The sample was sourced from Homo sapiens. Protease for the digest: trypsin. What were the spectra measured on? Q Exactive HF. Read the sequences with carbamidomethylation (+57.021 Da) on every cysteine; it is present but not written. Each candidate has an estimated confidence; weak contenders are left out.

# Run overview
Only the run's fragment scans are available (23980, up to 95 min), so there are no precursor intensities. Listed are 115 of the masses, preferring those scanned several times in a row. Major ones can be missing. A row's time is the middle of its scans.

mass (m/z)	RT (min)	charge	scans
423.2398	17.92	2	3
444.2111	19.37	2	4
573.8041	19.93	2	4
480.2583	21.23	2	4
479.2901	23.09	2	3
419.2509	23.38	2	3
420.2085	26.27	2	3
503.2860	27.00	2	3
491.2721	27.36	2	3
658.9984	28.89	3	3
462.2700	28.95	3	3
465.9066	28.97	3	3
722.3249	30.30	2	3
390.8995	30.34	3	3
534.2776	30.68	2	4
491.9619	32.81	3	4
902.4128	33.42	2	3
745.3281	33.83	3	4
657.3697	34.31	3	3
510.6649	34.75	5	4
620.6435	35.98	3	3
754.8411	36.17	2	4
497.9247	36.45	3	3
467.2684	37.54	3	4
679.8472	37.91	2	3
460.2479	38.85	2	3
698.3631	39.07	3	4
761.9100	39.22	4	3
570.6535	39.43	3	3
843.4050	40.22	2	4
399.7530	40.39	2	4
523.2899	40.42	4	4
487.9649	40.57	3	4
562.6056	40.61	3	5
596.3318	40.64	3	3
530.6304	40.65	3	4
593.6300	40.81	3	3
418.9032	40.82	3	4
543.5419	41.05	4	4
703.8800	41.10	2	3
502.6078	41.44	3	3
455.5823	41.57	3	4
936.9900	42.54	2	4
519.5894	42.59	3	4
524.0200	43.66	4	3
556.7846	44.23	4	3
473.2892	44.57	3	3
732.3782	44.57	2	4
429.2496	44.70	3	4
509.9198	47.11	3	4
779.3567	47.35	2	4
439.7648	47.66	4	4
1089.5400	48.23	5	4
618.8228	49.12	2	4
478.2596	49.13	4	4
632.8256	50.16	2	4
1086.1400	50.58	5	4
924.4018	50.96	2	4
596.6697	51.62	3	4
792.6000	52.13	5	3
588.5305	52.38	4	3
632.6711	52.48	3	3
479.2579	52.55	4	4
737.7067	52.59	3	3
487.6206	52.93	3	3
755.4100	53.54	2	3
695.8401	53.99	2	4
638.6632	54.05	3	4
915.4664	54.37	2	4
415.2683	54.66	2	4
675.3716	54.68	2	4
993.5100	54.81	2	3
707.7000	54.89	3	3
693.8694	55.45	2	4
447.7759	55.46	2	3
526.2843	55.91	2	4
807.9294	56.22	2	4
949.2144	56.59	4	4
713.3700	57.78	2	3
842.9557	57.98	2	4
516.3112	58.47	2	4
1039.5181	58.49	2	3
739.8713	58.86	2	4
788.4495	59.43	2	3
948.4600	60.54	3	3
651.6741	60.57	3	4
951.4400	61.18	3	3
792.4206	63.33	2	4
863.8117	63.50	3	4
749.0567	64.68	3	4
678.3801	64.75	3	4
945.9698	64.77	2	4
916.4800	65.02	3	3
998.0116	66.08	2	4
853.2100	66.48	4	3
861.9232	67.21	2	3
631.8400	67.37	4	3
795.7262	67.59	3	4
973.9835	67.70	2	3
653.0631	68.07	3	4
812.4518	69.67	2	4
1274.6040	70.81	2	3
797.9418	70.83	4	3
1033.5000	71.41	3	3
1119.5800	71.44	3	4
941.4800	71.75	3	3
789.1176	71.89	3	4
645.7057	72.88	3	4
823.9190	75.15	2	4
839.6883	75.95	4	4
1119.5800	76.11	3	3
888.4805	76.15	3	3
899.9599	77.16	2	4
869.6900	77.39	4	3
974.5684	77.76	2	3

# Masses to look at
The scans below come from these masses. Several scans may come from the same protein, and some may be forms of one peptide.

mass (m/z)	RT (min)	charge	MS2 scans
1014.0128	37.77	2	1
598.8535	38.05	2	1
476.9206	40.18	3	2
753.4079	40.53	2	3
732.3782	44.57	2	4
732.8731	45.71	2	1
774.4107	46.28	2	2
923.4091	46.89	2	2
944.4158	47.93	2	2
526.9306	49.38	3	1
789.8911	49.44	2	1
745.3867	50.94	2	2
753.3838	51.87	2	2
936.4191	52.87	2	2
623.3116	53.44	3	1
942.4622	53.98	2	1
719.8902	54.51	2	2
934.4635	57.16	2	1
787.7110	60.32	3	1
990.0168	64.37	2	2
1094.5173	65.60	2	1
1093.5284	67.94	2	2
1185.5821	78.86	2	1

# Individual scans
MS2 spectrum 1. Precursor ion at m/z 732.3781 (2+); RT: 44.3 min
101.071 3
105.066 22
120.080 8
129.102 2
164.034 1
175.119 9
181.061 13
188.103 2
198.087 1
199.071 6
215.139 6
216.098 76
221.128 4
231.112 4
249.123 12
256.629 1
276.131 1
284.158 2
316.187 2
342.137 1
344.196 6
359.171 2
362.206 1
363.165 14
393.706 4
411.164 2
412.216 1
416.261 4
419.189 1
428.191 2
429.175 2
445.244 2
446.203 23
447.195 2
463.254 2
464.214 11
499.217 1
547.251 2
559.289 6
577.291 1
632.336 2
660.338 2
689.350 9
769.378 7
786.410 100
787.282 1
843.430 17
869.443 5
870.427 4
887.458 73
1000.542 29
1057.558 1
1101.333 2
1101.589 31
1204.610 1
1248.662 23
Top hit: SQFTITPGSEQIR, probability 99%
From: Aconitate hydratase, mitochondrial (ACO2, Q99798)
Peak labels: 175.119 (y1); 416.261 (y3); 632.336 (y5); 786.410 (y7); 393.706 (y7++); 887.458 (y8); 1000.542 (y9); 1101.589 (y10); 1248.662 (y11); 216.098 (b2); 363.165 (b3); 464.214 (b4); 769.378 (y7-NH3); 869.443 (y8-H2O); 870.427 (y8-NH3); 198.087 (b2-H2O); 199.071 (b2-NH3); 446.203 (b4-H2O); 559.289 (b5-H2O); 660.338 (b6-H2O); 188.103 (a2); 215.139 (int. TI); 221.128 (int. FT-CO); 231.112 (int. FT-H2O); 249.123 (int. FT); 316.187 (int. TIT); 344.196 (int. FTI-H2O); 362.206 (int. FTI); 463.254 (int. FTIT); 499.217 (int. PGSEQ); 101.071 (immonium Q); 120.080 (immonium F)

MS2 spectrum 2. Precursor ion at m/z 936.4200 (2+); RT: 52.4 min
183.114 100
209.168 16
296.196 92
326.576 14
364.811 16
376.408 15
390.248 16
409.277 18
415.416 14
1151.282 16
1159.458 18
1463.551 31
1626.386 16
Top hit: [Delta:H(2)C(2)]-VGLIGSCTNSSYEDMGR, probability 40%; else another sequence or form, probability 60%
From: Aconitate hydratase, mitochondrial (ACO2, Q99798), if the peptide is right
Peak labels: 1159.458 (y10); 1463.551 (y13); 183.114 (b2); 296.196 (b3); 409.277 (b4)

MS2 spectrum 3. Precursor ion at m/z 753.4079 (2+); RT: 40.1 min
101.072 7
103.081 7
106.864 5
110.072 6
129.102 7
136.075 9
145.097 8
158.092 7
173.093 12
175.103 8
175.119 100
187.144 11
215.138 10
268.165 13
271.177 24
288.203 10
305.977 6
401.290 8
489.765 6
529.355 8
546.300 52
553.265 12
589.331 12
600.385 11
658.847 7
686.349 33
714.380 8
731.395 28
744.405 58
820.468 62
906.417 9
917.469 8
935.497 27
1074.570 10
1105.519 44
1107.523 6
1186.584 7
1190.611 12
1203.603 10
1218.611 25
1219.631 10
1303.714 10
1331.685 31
Top hit: ATIERDGYAQILR, probability 99%
From: Aconitate hydratase, mitochondrial (ACO2, Q99798)
Peak labels: 175.119 (y1); 288.203 (y2); 401.290 (y3); 529.355 (y4); 600.385 (y5); 820.468 (y7); 935.497 (y8); 546.300 (y9++); 173.093 (b2); 686.349 (b6); 906.417 (b8); 1105.519 (b10); 553.265 (b10++); 1218.611 (b11); 1331.685 (b12); 158.092 (y1-NH3); 271.177 (y2-NH3); 917.469 (y8-H2O); 1074.570 (y9-NH3); 1203.603 (y10-NH3); 658.847 (y11-NH3++); 268.165 (b3-H2O); 145.097 (a2); 1190.611 (a11); 744.405 (prec-H2O++); 187.144 (int. TI-CO); 215.138 (int. TI); 101.072 (immonium Q); 136.075 (immonium Y)

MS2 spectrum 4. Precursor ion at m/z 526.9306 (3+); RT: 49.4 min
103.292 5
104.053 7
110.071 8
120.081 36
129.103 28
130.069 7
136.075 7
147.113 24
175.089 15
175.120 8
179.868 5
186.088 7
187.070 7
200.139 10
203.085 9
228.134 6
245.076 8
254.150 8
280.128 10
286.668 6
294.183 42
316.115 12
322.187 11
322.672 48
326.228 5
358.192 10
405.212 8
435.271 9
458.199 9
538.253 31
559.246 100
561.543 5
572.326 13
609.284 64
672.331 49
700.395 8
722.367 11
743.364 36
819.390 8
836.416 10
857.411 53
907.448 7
Top hit: TGREDIANLADEFK, probability 99%
From: Aconitate hydratase, mitochondrial (ACO2, Q99798)
Peak labels: 147.113 (y1); 294.183 (y2); 538.253 (y4); 609.284 (y5); 722.367 (y6); 836.416 (y7); 907.448 (y8); 559.246 (b5); 280.128 (b5++); 672.331 (b6); 743.364 (b7); 857.411 (b8); 129.103 (y1-H2O); 405.212 (y3-H2O); 819.390 (y7-NH3); 186.088 (int. AN); 187.070 (int. AD); 200.139 (int. NL-CO); 228.134 (int. NL); 245.076 (int. ED); 316.115 (int. ADE); 458.199 (int. GRED); 120.081 (immonium F)

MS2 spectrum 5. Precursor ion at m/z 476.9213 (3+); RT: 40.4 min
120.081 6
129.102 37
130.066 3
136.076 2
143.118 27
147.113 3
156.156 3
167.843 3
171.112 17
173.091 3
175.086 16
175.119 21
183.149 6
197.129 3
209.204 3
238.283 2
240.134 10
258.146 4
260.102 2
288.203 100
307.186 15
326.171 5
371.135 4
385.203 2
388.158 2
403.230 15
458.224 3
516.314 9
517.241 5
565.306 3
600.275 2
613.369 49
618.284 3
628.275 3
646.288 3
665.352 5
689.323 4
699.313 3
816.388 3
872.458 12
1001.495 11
Top hit: VAEKEGW[Oxidation]PLDIR, probability 75%; else another sequence or form, probability 25%
From: Aconitate hydratase, mitochondrial (ACO2, Q99798), if the peptide is right
Peak labels: 175.119 (y1); 288.203 (y2); 403.230 (y3); 516.314 (y4); 613.369 (y5); 307.186 (y5++); 872.458 (y7); 1001.495 (y8); 565.306 (y9++); 665.352 (y11++); 171.112 (b2); 816.388 (b7); 143.118 (a2); 240.134 (int. EK-H2O); 258.146 (int. EK); 260.102 (int. GW[Oxidation]); 326.171 (int. PLD); 458.224 (int. AEKE); 517.241 (int. KEGW[Oxidation])

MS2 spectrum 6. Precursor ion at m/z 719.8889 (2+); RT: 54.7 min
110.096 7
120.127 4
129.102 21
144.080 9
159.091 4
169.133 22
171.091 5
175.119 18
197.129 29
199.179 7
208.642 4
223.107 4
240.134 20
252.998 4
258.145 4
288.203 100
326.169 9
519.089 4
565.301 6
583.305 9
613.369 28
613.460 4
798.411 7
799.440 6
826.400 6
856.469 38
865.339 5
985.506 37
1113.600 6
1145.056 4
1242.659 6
Top hit: [Delta:H(2)C(2)]-VAEKEGWPLDIR, probability 85%; else another sequence or form, probability 15%
From: Aconitate hydratase, mitochondrial (ACO2, Q99798)
Peak labels: 175.119 (y1); 288.203 (y2); 613.369 (y5); 799.440 (y6); 856.469 (y7); 985.506 (y8); 1113.600 (y9); 1242.659 (y10); 197.129 (b2); 326.169 (b3); 583.305 (b5); 826.400 (b7); 565.301 (b5-H2O); 169.133 (a2); 798.411 (a7); 240.134 (int. EK-H2O); 258.145 (int. EK); 159.091 (immonium W)

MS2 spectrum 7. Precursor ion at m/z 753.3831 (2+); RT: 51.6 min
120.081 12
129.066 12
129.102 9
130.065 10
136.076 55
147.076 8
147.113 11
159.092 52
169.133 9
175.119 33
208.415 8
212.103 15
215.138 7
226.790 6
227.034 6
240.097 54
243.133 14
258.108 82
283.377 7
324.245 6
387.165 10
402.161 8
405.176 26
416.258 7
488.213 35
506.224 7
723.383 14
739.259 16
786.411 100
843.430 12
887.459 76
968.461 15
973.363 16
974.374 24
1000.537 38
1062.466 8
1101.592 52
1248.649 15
Relative to scan 1, the neutral mass is about 42.01 Da heavier. Recurring here: that scan's y1, y3, y7, y8, y9, y10 and y11. Moved by the same mass: that scan's b2 to 258.108, b3 to 405.176, b4 to 506.224.
Top hit: [Acetyl]-SQFTITPGSEQIR, probability 90%
From: Aconitate hydratase, mitochondrial (ACO2, Q99798)
Peak labels: 175.119 (y1); 416.258 (y3); 786.411 (y7); 887.459 (y8); 1000.537 (y9); 1101.592 (y10); 1248.649 (y11); 258.108 (b2); 405.176 (b3); 506.224 (b4); 240.097 (b2-H2O); 387.165 (b3-H2O); 488.213 (b4-H2O); 215.138 (int. TI); 402.161 (int. GSEQ); 120.081 (immonium F)

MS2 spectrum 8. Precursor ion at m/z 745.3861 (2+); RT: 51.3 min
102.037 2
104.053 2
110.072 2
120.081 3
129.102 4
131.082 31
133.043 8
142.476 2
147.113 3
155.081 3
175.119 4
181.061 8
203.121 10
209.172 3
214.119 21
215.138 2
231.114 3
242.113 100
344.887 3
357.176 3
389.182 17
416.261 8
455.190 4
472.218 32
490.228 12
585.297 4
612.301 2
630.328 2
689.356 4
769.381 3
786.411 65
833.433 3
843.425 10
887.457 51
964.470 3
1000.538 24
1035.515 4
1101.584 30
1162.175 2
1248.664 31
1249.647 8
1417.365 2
Relative to scan 1, this peptide measures about 26.02 Da heavier. Recurring here: scan 1's y1, y3, y7, y8, y9, y10 and y11. Moved by the same mass: scan 1's b2 to 242.113, b3 to 389.182, b4 to 490.228.
Top hit: [Delta:H(2)C(2)]-SQFTITPGSEQIR, probability 85%; else another sequence or form, probability 15%
From: Aconitate hydratase, mitochondrial (ACO2, Q99798)
Peak labels: 175.119 (y1); 416.261 (y3); 689.356 (y6); 786.411 (y7); 887.457 (y8); 1000.538 (y9); 1101.584 (y10); 1248.664 (y11); 242.113 (b2); 389.182 (b3); 490.228 (b4); 769.381 (y7-NH3); 472.218 (b4-H2O); 585.297 (b5-H2O); 214.119 (a2); 155.081 (int. PG); 215.138 (int. TI); 612.301 (int. PGSEQI); 120.081 (immonium F)

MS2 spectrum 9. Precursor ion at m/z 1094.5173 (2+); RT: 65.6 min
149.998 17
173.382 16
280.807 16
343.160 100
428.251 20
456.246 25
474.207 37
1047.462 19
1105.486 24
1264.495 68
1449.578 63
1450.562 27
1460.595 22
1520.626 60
Top hit: DLGGIVLANACGPCIGQW[Oxidation]DR, probability 35%; else another sequence or form, probability 65%
From: Aconitate hydratase, mitochondrial (ACO2, Q99798), if the peptide is right
Peak labels: 1047.462 (y8); 1264.495 (y10); 1449.578 (y12); 1520.626 (y13); 343.160 (b4); 456.246 (b5); 474.207 (y3-H2O)

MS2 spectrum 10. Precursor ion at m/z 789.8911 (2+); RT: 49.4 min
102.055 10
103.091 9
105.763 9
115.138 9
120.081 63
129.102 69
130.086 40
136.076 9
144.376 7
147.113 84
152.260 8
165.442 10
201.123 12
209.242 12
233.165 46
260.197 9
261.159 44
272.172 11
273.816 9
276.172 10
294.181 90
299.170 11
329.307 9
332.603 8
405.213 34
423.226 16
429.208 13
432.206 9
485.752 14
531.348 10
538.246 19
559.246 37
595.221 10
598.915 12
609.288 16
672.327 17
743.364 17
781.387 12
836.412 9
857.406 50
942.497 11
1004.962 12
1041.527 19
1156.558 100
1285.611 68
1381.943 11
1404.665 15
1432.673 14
Same neutral mass as scan 4, in a different charge state and at about the same time. The peaks in common include scan 4's b6, b7, b8, y1, y2, y4, y5 and y7.
Top hit: TGREDIANLADEFK, probability 99%
From: Aconitate hydratase, mitochondrial (ACO2, Q99798)
Peak labels: 147.113 (y1); 294.181 (y2); 423.226 (y3); 538.246 (y4); 609.288 (y5); 836.412 (y7); 559.246 (b5); 672.327 (b6); 743.364 (b7); 857.406 (b8); 429.208 (b8++); 485.752 (b9++); 1041.527 (b10); 1156.558 (b11); 1285.611 (b12); 1432.673 (b13); 129.102 (y1-H2O); 130.086 (y1-NH3); 276.172 (y2-H2O); 405.213 (y3-H2O); 1404.665 (a13); 781.387 (prec-NH3++); 299.170 (int. IAN); 102.055 (immonium E); 120.081 (immonium F)

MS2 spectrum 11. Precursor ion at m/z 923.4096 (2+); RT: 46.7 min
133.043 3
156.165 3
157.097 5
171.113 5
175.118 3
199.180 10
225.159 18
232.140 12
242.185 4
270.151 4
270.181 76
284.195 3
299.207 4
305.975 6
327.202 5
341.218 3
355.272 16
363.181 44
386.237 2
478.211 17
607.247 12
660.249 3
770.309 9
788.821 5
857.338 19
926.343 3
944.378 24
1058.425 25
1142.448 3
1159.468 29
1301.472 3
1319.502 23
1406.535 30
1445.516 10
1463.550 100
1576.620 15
Top hit: VGLIGSCTNSSYEDMGR, probability 99%
From: Aconitate hydratase, mitochondrial (ACO2, Q99798)
Peak labels: 175.118 (y1); 232.140 (y2); 363.181 (y3); 478.211 (y4); 607.247 (y5); 770.309 (y6); 857.338 (y7); 944.378 (y8); 1058.425 (y9); 1159.468 (y10); 1319.502 (y11); 660.249 (y11++); 1406.535 (y12); 1463.550 (y13); 1576.620 (y14); 788.821 (y14++); 157.097 (b2); 270.181 (b3); 1142.448 (y10-NH3); 1301.472 (y11-H2O); 242.185 (a3); 171.113 (int. GL); 284.195 (int. GLI); 341.218 (int. GLIG); 133.043 (immonium C(cam))

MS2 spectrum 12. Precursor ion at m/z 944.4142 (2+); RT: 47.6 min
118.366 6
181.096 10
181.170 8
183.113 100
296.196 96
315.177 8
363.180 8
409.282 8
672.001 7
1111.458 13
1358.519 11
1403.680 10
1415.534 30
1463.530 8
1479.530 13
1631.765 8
Top hit: [Delta:H(2)C(2)]-VGLIGSCTNSSYEDM[Oxidation]GR, probability 40%; else another sequence or form, probability 60%
From: Aconitate hydratase, mitochondrial (ACO2, Q99798), if the peptide is right
Peak labels: 1479.530 (y13); 183.113 (b2); 296.196 (b3); 409.282 (b4); 315.177 (y3-CH4SO); 1111.458 (y10-CH4SO); 1358.519 (y12-CH4SO)

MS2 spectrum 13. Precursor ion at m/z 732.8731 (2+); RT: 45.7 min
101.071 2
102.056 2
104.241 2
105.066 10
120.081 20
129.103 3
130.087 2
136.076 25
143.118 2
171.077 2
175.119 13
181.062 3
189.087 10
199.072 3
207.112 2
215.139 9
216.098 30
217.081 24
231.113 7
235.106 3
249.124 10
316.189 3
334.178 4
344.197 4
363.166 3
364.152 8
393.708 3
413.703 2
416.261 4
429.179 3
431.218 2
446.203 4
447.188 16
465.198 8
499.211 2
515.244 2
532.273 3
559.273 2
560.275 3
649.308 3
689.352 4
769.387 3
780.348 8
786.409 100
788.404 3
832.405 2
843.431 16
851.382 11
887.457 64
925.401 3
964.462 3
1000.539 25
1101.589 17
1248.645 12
Against scan 1, this peptide measures about 0.99 Da heavier. Shared peaks include scan 1's y1, y3, y7, y7++, y8, y9, y10 and y11. Shifted by that mass: that scan's b2 to 217.081, b3 to 364.152, b4 to 465.198.
Top hit: SQ[Deamidated]FTITPGSEQIR, probability 98%
From: Aconitate hydratase, mitochondrial (ACO2, Q99798)
Peak labels: 175.119 (y1); 416.261 (y3); 689.352 (y6); 786.409 (y7); 393.708 (y7++); 887.457 (y8); 1000.539 (y9); 1101.589 (y10); 1248.645 (y11); 217.081 (b2); 364.152 (b3); 465.198 (b4); 769.387 (y7-NH3); 199.072 (b2-H2O); 447.188 (b4-H2O); 560.275 (b5-H2O); 189.087 (a2); 215.139 (int. TI); 231.113 (int. FT-H2O); 249.124 (int. FT); 499.211 (int. PGSEQ); 101.071 (immonium Q); 102.056 (immonium E); 120.081 (immonium F)

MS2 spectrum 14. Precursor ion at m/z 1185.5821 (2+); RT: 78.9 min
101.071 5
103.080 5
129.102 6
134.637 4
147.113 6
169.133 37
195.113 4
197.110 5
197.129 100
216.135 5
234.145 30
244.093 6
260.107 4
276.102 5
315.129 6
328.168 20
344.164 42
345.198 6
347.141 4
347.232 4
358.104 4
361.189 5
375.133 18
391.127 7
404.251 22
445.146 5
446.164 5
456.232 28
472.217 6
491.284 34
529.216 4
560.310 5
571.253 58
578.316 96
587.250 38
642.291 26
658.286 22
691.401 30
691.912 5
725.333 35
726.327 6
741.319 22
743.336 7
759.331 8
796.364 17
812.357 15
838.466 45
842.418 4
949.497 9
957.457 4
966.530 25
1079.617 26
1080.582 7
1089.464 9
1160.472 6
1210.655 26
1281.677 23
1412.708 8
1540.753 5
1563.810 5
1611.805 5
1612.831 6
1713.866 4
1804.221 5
Top hit: [Delta:H(2)C(2)]-VAM[Oxidation]QDATAQMAMLQFISSGLSK, probability 60%; else [Delta:H(2)C(2)]-VAMQDATAQM[Oxidation]AMLQFISSGLSK, probability 30%
Too few site-determining ions to place the modification firmly.
From: Aconitate hydratase, mitochondrial (ACO2, Q99798)
Peak labels under the best match: 147.113 (y1); 234.145 (y2); 347.232 (y3); 404.251 (y4); 491.284 (y5); 578.316 (y6); 691.401 (y7); 838.466 (y8); 966.530 (y9); 1079.617 (y10); 1210.655 (y11); 1281.677 (y12); 1412.708 (y13); 1611.805 (y15); 197.129 (b2); 344.164 (b3); 472.217 (b4); 587.250 (b5); 658.286 (b6); 759.331 (b7); 1089.464 (b10); 129.102 (y1-H2O); 216.135 (y2-H2O); 560.310 (y6-H2O); 949.497 (y9-NH3); 741.319 (b7-H2O); 812.357 (b8-H2O); 169.133 (a2); 244.093 (int. QD); 260.107 (int. QM); 276.102 (int. M[Oxidation]Q); 315.129 (int. QDA); 347.141 (int. AM[Oxidation]Q); 391.127 (int. M[Oxidation]QD); 101.071 (immonium Q)

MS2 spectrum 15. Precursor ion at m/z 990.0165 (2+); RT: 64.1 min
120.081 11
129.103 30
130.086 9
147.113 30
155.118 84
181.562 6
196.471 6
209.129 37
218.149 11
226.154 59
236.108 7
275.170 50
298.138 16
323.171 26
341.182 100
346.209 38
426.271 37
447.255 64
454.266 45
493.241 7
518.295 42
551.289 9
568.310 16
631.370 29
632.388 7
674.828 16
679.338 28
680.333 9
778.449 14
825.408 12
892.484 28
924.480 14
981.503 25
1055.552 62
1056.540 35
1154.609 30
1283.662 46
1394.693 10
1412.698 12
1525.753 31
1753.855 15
Top hit: [Delta:H(2)C(2)]-AKDINQEVYNFLATAGAK, probability 75%; else another sequence or form, probability 25%
From: Aconitate hydratase, mitochondrial (ACO2, Q99798), if the peptide is right
Peak labels: 147.113 (y1); 218.149 (y2); 275.170 (y3); 346.209 (y4); 447.255 (y5); 518.295 (y6); 631.370 (y7); 778.449 (y8); 892.484 (y9); 1055.552 (y10); 1154.609 (y11); 1283.662 (y12); 1525.753 (y14); 1753.855 (y16); 226.154 (b2); 341.182 (b3); 454.266 (b4); 568.310 (b5); 825.408 (b7); 924.480 (b8); 674.828 (b11++); 129.103 (y1-H2O); 130.086 (y1-NH3); 1394.693 (y13-NH3); 209.129 (b2-NH3); 323.171 (b3-H2O); 551.289 (b5-NH3); 679.338 (b6-NH3); 426.271 (a4); 981.503 (prec-NH3++); 120.081 (immonium F)

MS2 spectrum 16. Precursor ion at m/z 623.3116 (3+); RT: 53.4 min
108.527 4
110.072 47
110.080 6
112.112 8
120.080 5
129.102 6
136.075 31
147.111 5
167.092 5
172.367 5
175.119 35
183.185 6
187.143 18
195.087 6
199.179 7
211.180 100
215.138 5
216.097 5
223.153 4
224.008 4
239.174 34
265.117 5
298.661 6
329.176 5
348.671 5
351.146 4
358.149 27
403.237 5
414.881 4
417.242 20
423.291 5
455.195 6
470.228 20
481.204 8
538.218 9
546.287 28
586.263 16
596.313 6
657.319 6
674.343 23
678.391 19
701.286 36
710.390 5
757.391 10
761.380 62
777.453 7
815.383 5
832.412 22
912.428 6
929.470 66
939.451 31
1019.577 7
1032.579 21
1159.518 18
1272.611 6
Top hit: [Delta:H(2)C(2)]-IVYGHLDDPASQEIER, probability 85%; else another sequence or form, probability 15%
From: Aconitate hydratase, mitochondrial (ACO2, Q99798)
Peak labels: 175.119 (y1); 417.242 (y3); 546.287 (y4); 674.343 (y5); 761.380 (y6); 832.412 (y7); 929.470 (y8); 1159.518 (y10); 1272.611 (y11); 815.383 (y14++); 239.174 (b2); 596.313 (b5); 298.661 (b5++); 939.451 (b8); 470.228 (b8++); 657.319 (y5-NH3); 912.428 (y8-NH3); 112.112 (a1); 211.180 (a2); 167.092 (int. GH-CO); 195.087 (int. GH); 216.097 (int. SQ); 358.149 (int. YGH); 481.204 (int. HLDD); 110.072 (immonium H); 136.075 (immonium Y)

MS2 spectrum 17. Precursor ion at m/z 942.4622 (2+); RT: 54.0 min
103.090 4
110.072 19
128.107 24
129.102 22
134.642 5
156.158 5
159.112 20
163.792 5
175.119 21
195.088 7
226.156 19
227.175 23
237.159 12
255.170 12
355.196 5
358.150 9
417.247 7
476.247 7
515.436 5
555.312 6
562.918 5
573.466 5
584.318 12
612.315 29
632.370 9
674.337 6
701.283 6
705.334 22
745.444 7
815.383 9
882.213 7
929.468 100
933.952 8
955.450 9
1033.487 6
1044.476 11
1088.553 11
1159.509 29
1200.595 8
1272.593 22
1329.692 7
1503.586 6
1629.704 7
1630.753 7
Compared with scan 16, this peptide measures about 16.00 Da heavier. Shared peaks include that scan's y1, y3, y5, y8, y10, y11 and y14++. Shifted by that mass: that scan's b2 to 255.170, b5 to 612.315, b8 to 955.450.
Top hit: [Acetyl]-IVYGHLDDPASQEIER, probability 85%; else another sequence or form, probability 15%
From: Aconitate hydratase, mitochondrial (ACO2, Q99798)
Peak labels: 175.119 (y1); 417.247 (y3); 674.337 (y5); 929.468 (y8); 1044.476 (y9); 1159.509 (y10); 1272.593 (y11); 705.334 (y12++); 815.383 (y14++); 255.170 (b2); 612.315 (b5); 955.450 (b8); 237.159 (b2-H2O); 128.107 (a1); 227.175 (a2); 584.318 (a5); 933.952 (prec-NH3++); 195.088 (int. GH); 358.150 (int. YGH); 110.072 (immonium H)

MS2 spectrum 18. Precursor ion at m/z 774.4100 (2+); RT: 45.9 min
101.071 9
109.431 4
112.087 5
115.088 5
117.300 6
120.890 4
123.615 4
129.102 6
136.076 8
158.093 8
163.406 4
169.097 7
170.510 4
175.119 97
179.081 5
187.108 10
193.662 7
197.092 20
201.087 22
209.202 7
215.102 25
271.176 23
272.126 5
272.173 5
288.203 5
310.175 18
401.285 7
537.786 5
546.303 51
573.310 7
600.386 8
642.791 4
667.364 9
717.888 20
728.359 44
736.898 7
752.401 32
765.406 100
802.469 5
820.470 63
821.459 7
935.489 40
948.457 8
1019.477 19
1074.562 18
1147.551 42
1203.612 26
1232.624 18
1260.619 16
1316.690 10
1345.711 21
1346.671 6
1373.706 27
Relative to scan 3, the neutral mass is about 42.00 Da heavier. Shared peaks include that scan's y1, y2, y3, y5, y7, y8 and y9++. Shifted by that mass: scan 3's b2 to 215.102, b6 to 728.359, b11 to 1260.619, b12 to 1373.706.
Top hit: [Acetyl]-ATIERDGYAQILR, probability 90%
From: Aconitate hydratase, mitochondrial (ACO2, Q99798)
Peak labels: 175.119 (y1); 288.203 (y2); 401.285 (y3); 600.386 (y5); 820.470 (y7); 935.489 (y8); 546.303 (y9++); 667.364 (y11++); 717.888 (y12++); 215.102 (b2); 728.359 (b6); 1019.477 (b9); 1147.551 (b10); 1260.619 (b11); 1373.706 (b12); 158.093 (y1-NH3); 271.176 (y2-NH3); 1074.562 (y9-NH3); 537.786 (y9-NH3++); 1203.612 (y10-NH3); 1316.690 (y11-NH3); 197.092 (b2-H2O); 310.175 (b3-H2O); 187.108 (a2); 1232.624 (a11); 1345.711 (a12); 765.406 (prec-H2O++); 101.071 (immonium Q); 112.087 (immonium R-NH3); 136.076 (immonium Y)

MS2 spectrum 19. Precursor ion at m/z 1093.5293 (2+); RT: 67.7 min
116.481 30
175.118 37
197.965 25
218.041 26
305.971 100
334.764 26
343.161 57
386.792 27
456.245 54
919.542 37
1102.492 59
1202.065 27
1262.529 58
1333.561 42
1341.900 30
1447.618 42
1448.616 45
Top hit: unidentified

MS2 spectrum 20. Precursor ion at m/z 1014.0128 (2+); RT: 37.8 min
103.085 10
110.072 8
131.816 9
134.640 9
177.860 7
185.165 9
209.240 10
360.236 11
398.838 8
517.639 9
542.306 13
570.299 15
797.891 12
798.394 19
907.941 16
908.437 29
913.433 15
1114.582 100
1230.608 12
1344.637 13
Top hit: IVYGHLDDPASQEIERGK, probability 90%
From: Aconitate hydratase, mitochondrial (ACO2, Q99798)
Peak labels: 360.236 (y3); 1114.582 (y10); 1344.637 (y12); 797.891 (y14++); 907.941 (y16++); 570.299 (b5); 913.433 (b8); 185.165 (a2); 542.306 (a5); 110.072 (immonium H); 798.394 (y14++ isotope); 908.437 (y16++ isotope)

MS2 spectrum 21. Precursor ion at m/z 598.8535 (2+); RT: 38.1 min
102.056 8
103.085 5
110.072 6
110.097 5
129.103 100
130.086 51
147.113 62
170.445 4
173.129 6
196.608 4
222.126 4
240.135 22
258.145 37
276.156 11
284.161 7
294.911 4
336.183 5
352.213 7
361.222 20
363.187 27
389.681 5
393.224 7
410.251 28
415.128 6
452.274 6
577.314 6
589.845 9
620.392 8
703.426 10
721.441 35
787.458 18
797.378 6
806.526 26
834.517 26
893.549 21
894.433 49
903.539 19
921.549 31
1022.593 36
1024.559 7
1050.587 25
Top hit: [Delta:H(2)C(2)]-LNRPLTLSEK, probability 85%; else another sequence or form, probability 15%
From: Aconitate hydratase, mitochondrial (ACO2, Q99798)
Peak labels: 147.113 (y1); 276.156 (y2); 363.187 (y3); 577.314 (y5); 787.458 (y7); 410.251 (b3); 620.392 (b5); 721.441 (b6); 361.222 (b6++); 834.517 (b7); 921.549 (b8); 1050.587 (b9); 129.103 (y1-H2O); 130.086 (y1-NH3); 258.145 (y2-H2O); 393.224 (b3-NH3); 703.426 (b6-H2O); 352.213 (b6-H2O++); 903.539 (b8-H2O); 452.274 (b8-H2O++); 806.526 (a7); 1022.593 (a9); 589.845 (prec-H2O++); 102.056 (immonium E)

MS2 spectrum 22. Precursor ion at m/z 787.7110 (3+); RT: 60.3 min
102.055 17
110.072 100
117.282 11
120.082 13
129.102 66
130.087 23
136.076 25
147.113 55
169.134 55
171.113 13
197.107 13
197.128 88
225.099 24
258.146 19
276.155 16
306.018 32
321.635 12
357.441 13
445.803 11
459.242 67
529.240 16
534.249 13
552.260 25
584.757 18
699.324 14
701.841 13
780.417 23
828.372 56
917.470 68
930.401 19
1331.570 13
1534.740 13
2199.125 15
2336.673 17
Top hit: [Delta:H(2)C(2)]-VAMSHFEPNEYIHYDLLEK, probability 90%
From: Aconitate hydratase, mitochondrial (ACO2, Q99798)
Peak labels: 147.113 (y1); 276.155 (y2); 780.417 (y6); 917.470 (y7); 459.242 (y7++); 197.128 (b2); 552.260 (b5); 699.324 (b6); 828.372 (b7); 584.757 (b10++); 1331.570 (b11); 930.401 (b15++); 129.102 (y1-H2O); 130.087 (y1-NH3); 258.146 (y2-H2O); 534.249 (b5-H2O); 169.134 (a2); 225.099 (int. SH); 529.240 (int. IHYD); 102.055 (immonium E); 110.072 (immonium H); 120.082 (immonium F); 136.076 (immonium Y)

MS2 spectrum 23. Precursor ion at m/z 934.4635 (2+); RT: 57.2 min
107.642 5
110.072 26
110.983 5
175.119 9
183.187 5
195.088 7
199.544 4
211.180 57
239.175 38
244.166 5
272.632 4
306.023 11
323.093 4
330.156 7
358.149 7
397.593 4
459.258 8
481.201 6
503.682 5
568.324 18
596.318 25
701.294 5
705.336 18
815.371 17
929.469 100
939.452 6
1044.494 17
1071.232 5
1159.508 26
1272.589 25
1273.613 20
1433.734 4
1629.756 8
Top hit: [Delta:H(2)C(2)]-IVYGHLDDPASQEIER, probability 35%; else another sequence or form, probability 65%
From: Aconitate hydratase, mitochondrial (ACO2, Q99798), if the peptide is right
Peak labels: 175.119 (y1); 929.469 (y8); 1044.494 (y9); 1159.508 (y10); 1272.589 (y11); 705.336 (y12++); 1629.756 (y14); 815.371 (y14++); 239.175 (b2); 459.258 (b4); 596.318 (b5); 939.452 (b8); 211.180 (a2); 568.324 (a5); 195.088 (int. GH); 358.149 (int. YGH); 481.201 (int. HLDD); 110.072 (immonium H)

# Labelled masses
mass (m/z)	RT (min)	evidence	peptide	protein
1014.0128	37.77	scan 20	IVYGHLDDPASQEIERGK	ACO2
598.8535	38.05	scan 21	[Delta:H(2)C(2)]-LNRPLTLSEK	ACO2
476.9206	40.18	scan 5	VAEKEGW[Oxidation]PLDIR (uncertain)	ACO2, if the peptide is right
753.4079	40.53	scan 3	ATIERDGYAQILR	ACO2
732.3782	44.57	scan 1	SQFTITPGSEQIR	ACO2
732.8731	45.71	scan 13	SQ[Deamidated]FTITPGSEQIR	ACO2
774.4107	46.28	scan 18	[Acetyl]-ATIERDGYAQILR	ACO2
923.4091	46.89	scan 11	VGLIGSCTNSSYEDMGR	ACO2
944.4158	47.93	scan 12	[Delta:H(2)C(2)]-VGLIGSCTNSSYEDM[Oxidation]GR (only a guess)	ACO2, if the peptide is right
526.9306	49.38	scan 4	TGREDIANLADEFK	ACO2
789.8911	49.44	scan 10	TGREDIANLADEFK	ACO2
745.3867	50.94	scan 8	[Delta:H(2)C(2)]-SQFTITPGSEQIR	ACO2
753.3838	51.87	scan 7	[Acetyl]-SQFTITPGSEQIR	ACO2
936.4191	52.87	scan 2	[Delta:H(2)C(2)]-VGLIGSCTNSSYEDMGR (only a guess)	ACO2, if the peptide is right
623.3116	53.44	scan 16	[Delta:H(2)C(2)]-IVYGHLDDPASQEIER	ACO2
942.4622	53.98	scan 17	[Acetyl]-IVYGHLDDPASQEIER	ACO2
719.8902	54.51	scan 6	[Delta:H(2)C(2)]-VAEKEGWPLDIR	ACO2
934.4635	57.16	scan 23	[Delta:H(2)C(2)]-IVYGHLDDPASQEIER (only a guess)	ACO2, if the peptide is right
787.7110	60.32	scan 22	[Delta:H(2)C(2)]-VAMSHFEPNEYIHYDLLEK	ACO2
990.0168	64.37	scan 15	[Delta:H(2)C(2)]-AKDINQEVYNFLATAGAK (uncertain)	ACO2, if the peptide is right
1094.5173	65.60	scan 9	DLGGIVLANACGPCIGQW[Oxidation]DR (only a guess)	ACO2, if the peptide is right
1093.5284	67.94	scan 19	unlabelled	-
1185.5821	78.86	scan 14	[Delta:H(2)C(2)]-VAM[Oxidation]QDATAQMAMLQFISSGLSK (site uncertain)	ACO2

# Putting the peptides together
- Scans 1, 3, 4, 6, 7, 8, 10, 11, 13, 14, 16, 17, 18, 20, 21 and 22: 10 peptides of Aconitate hydratase, mitochondrial (ACO2, Q99798). These scans cover residues 32-50, 59-86, 96-117, 310-323, 367-395 and 412-437 of its 780 residues. Scans 2, 5, 9, 12, 15 and 23 may belong here too.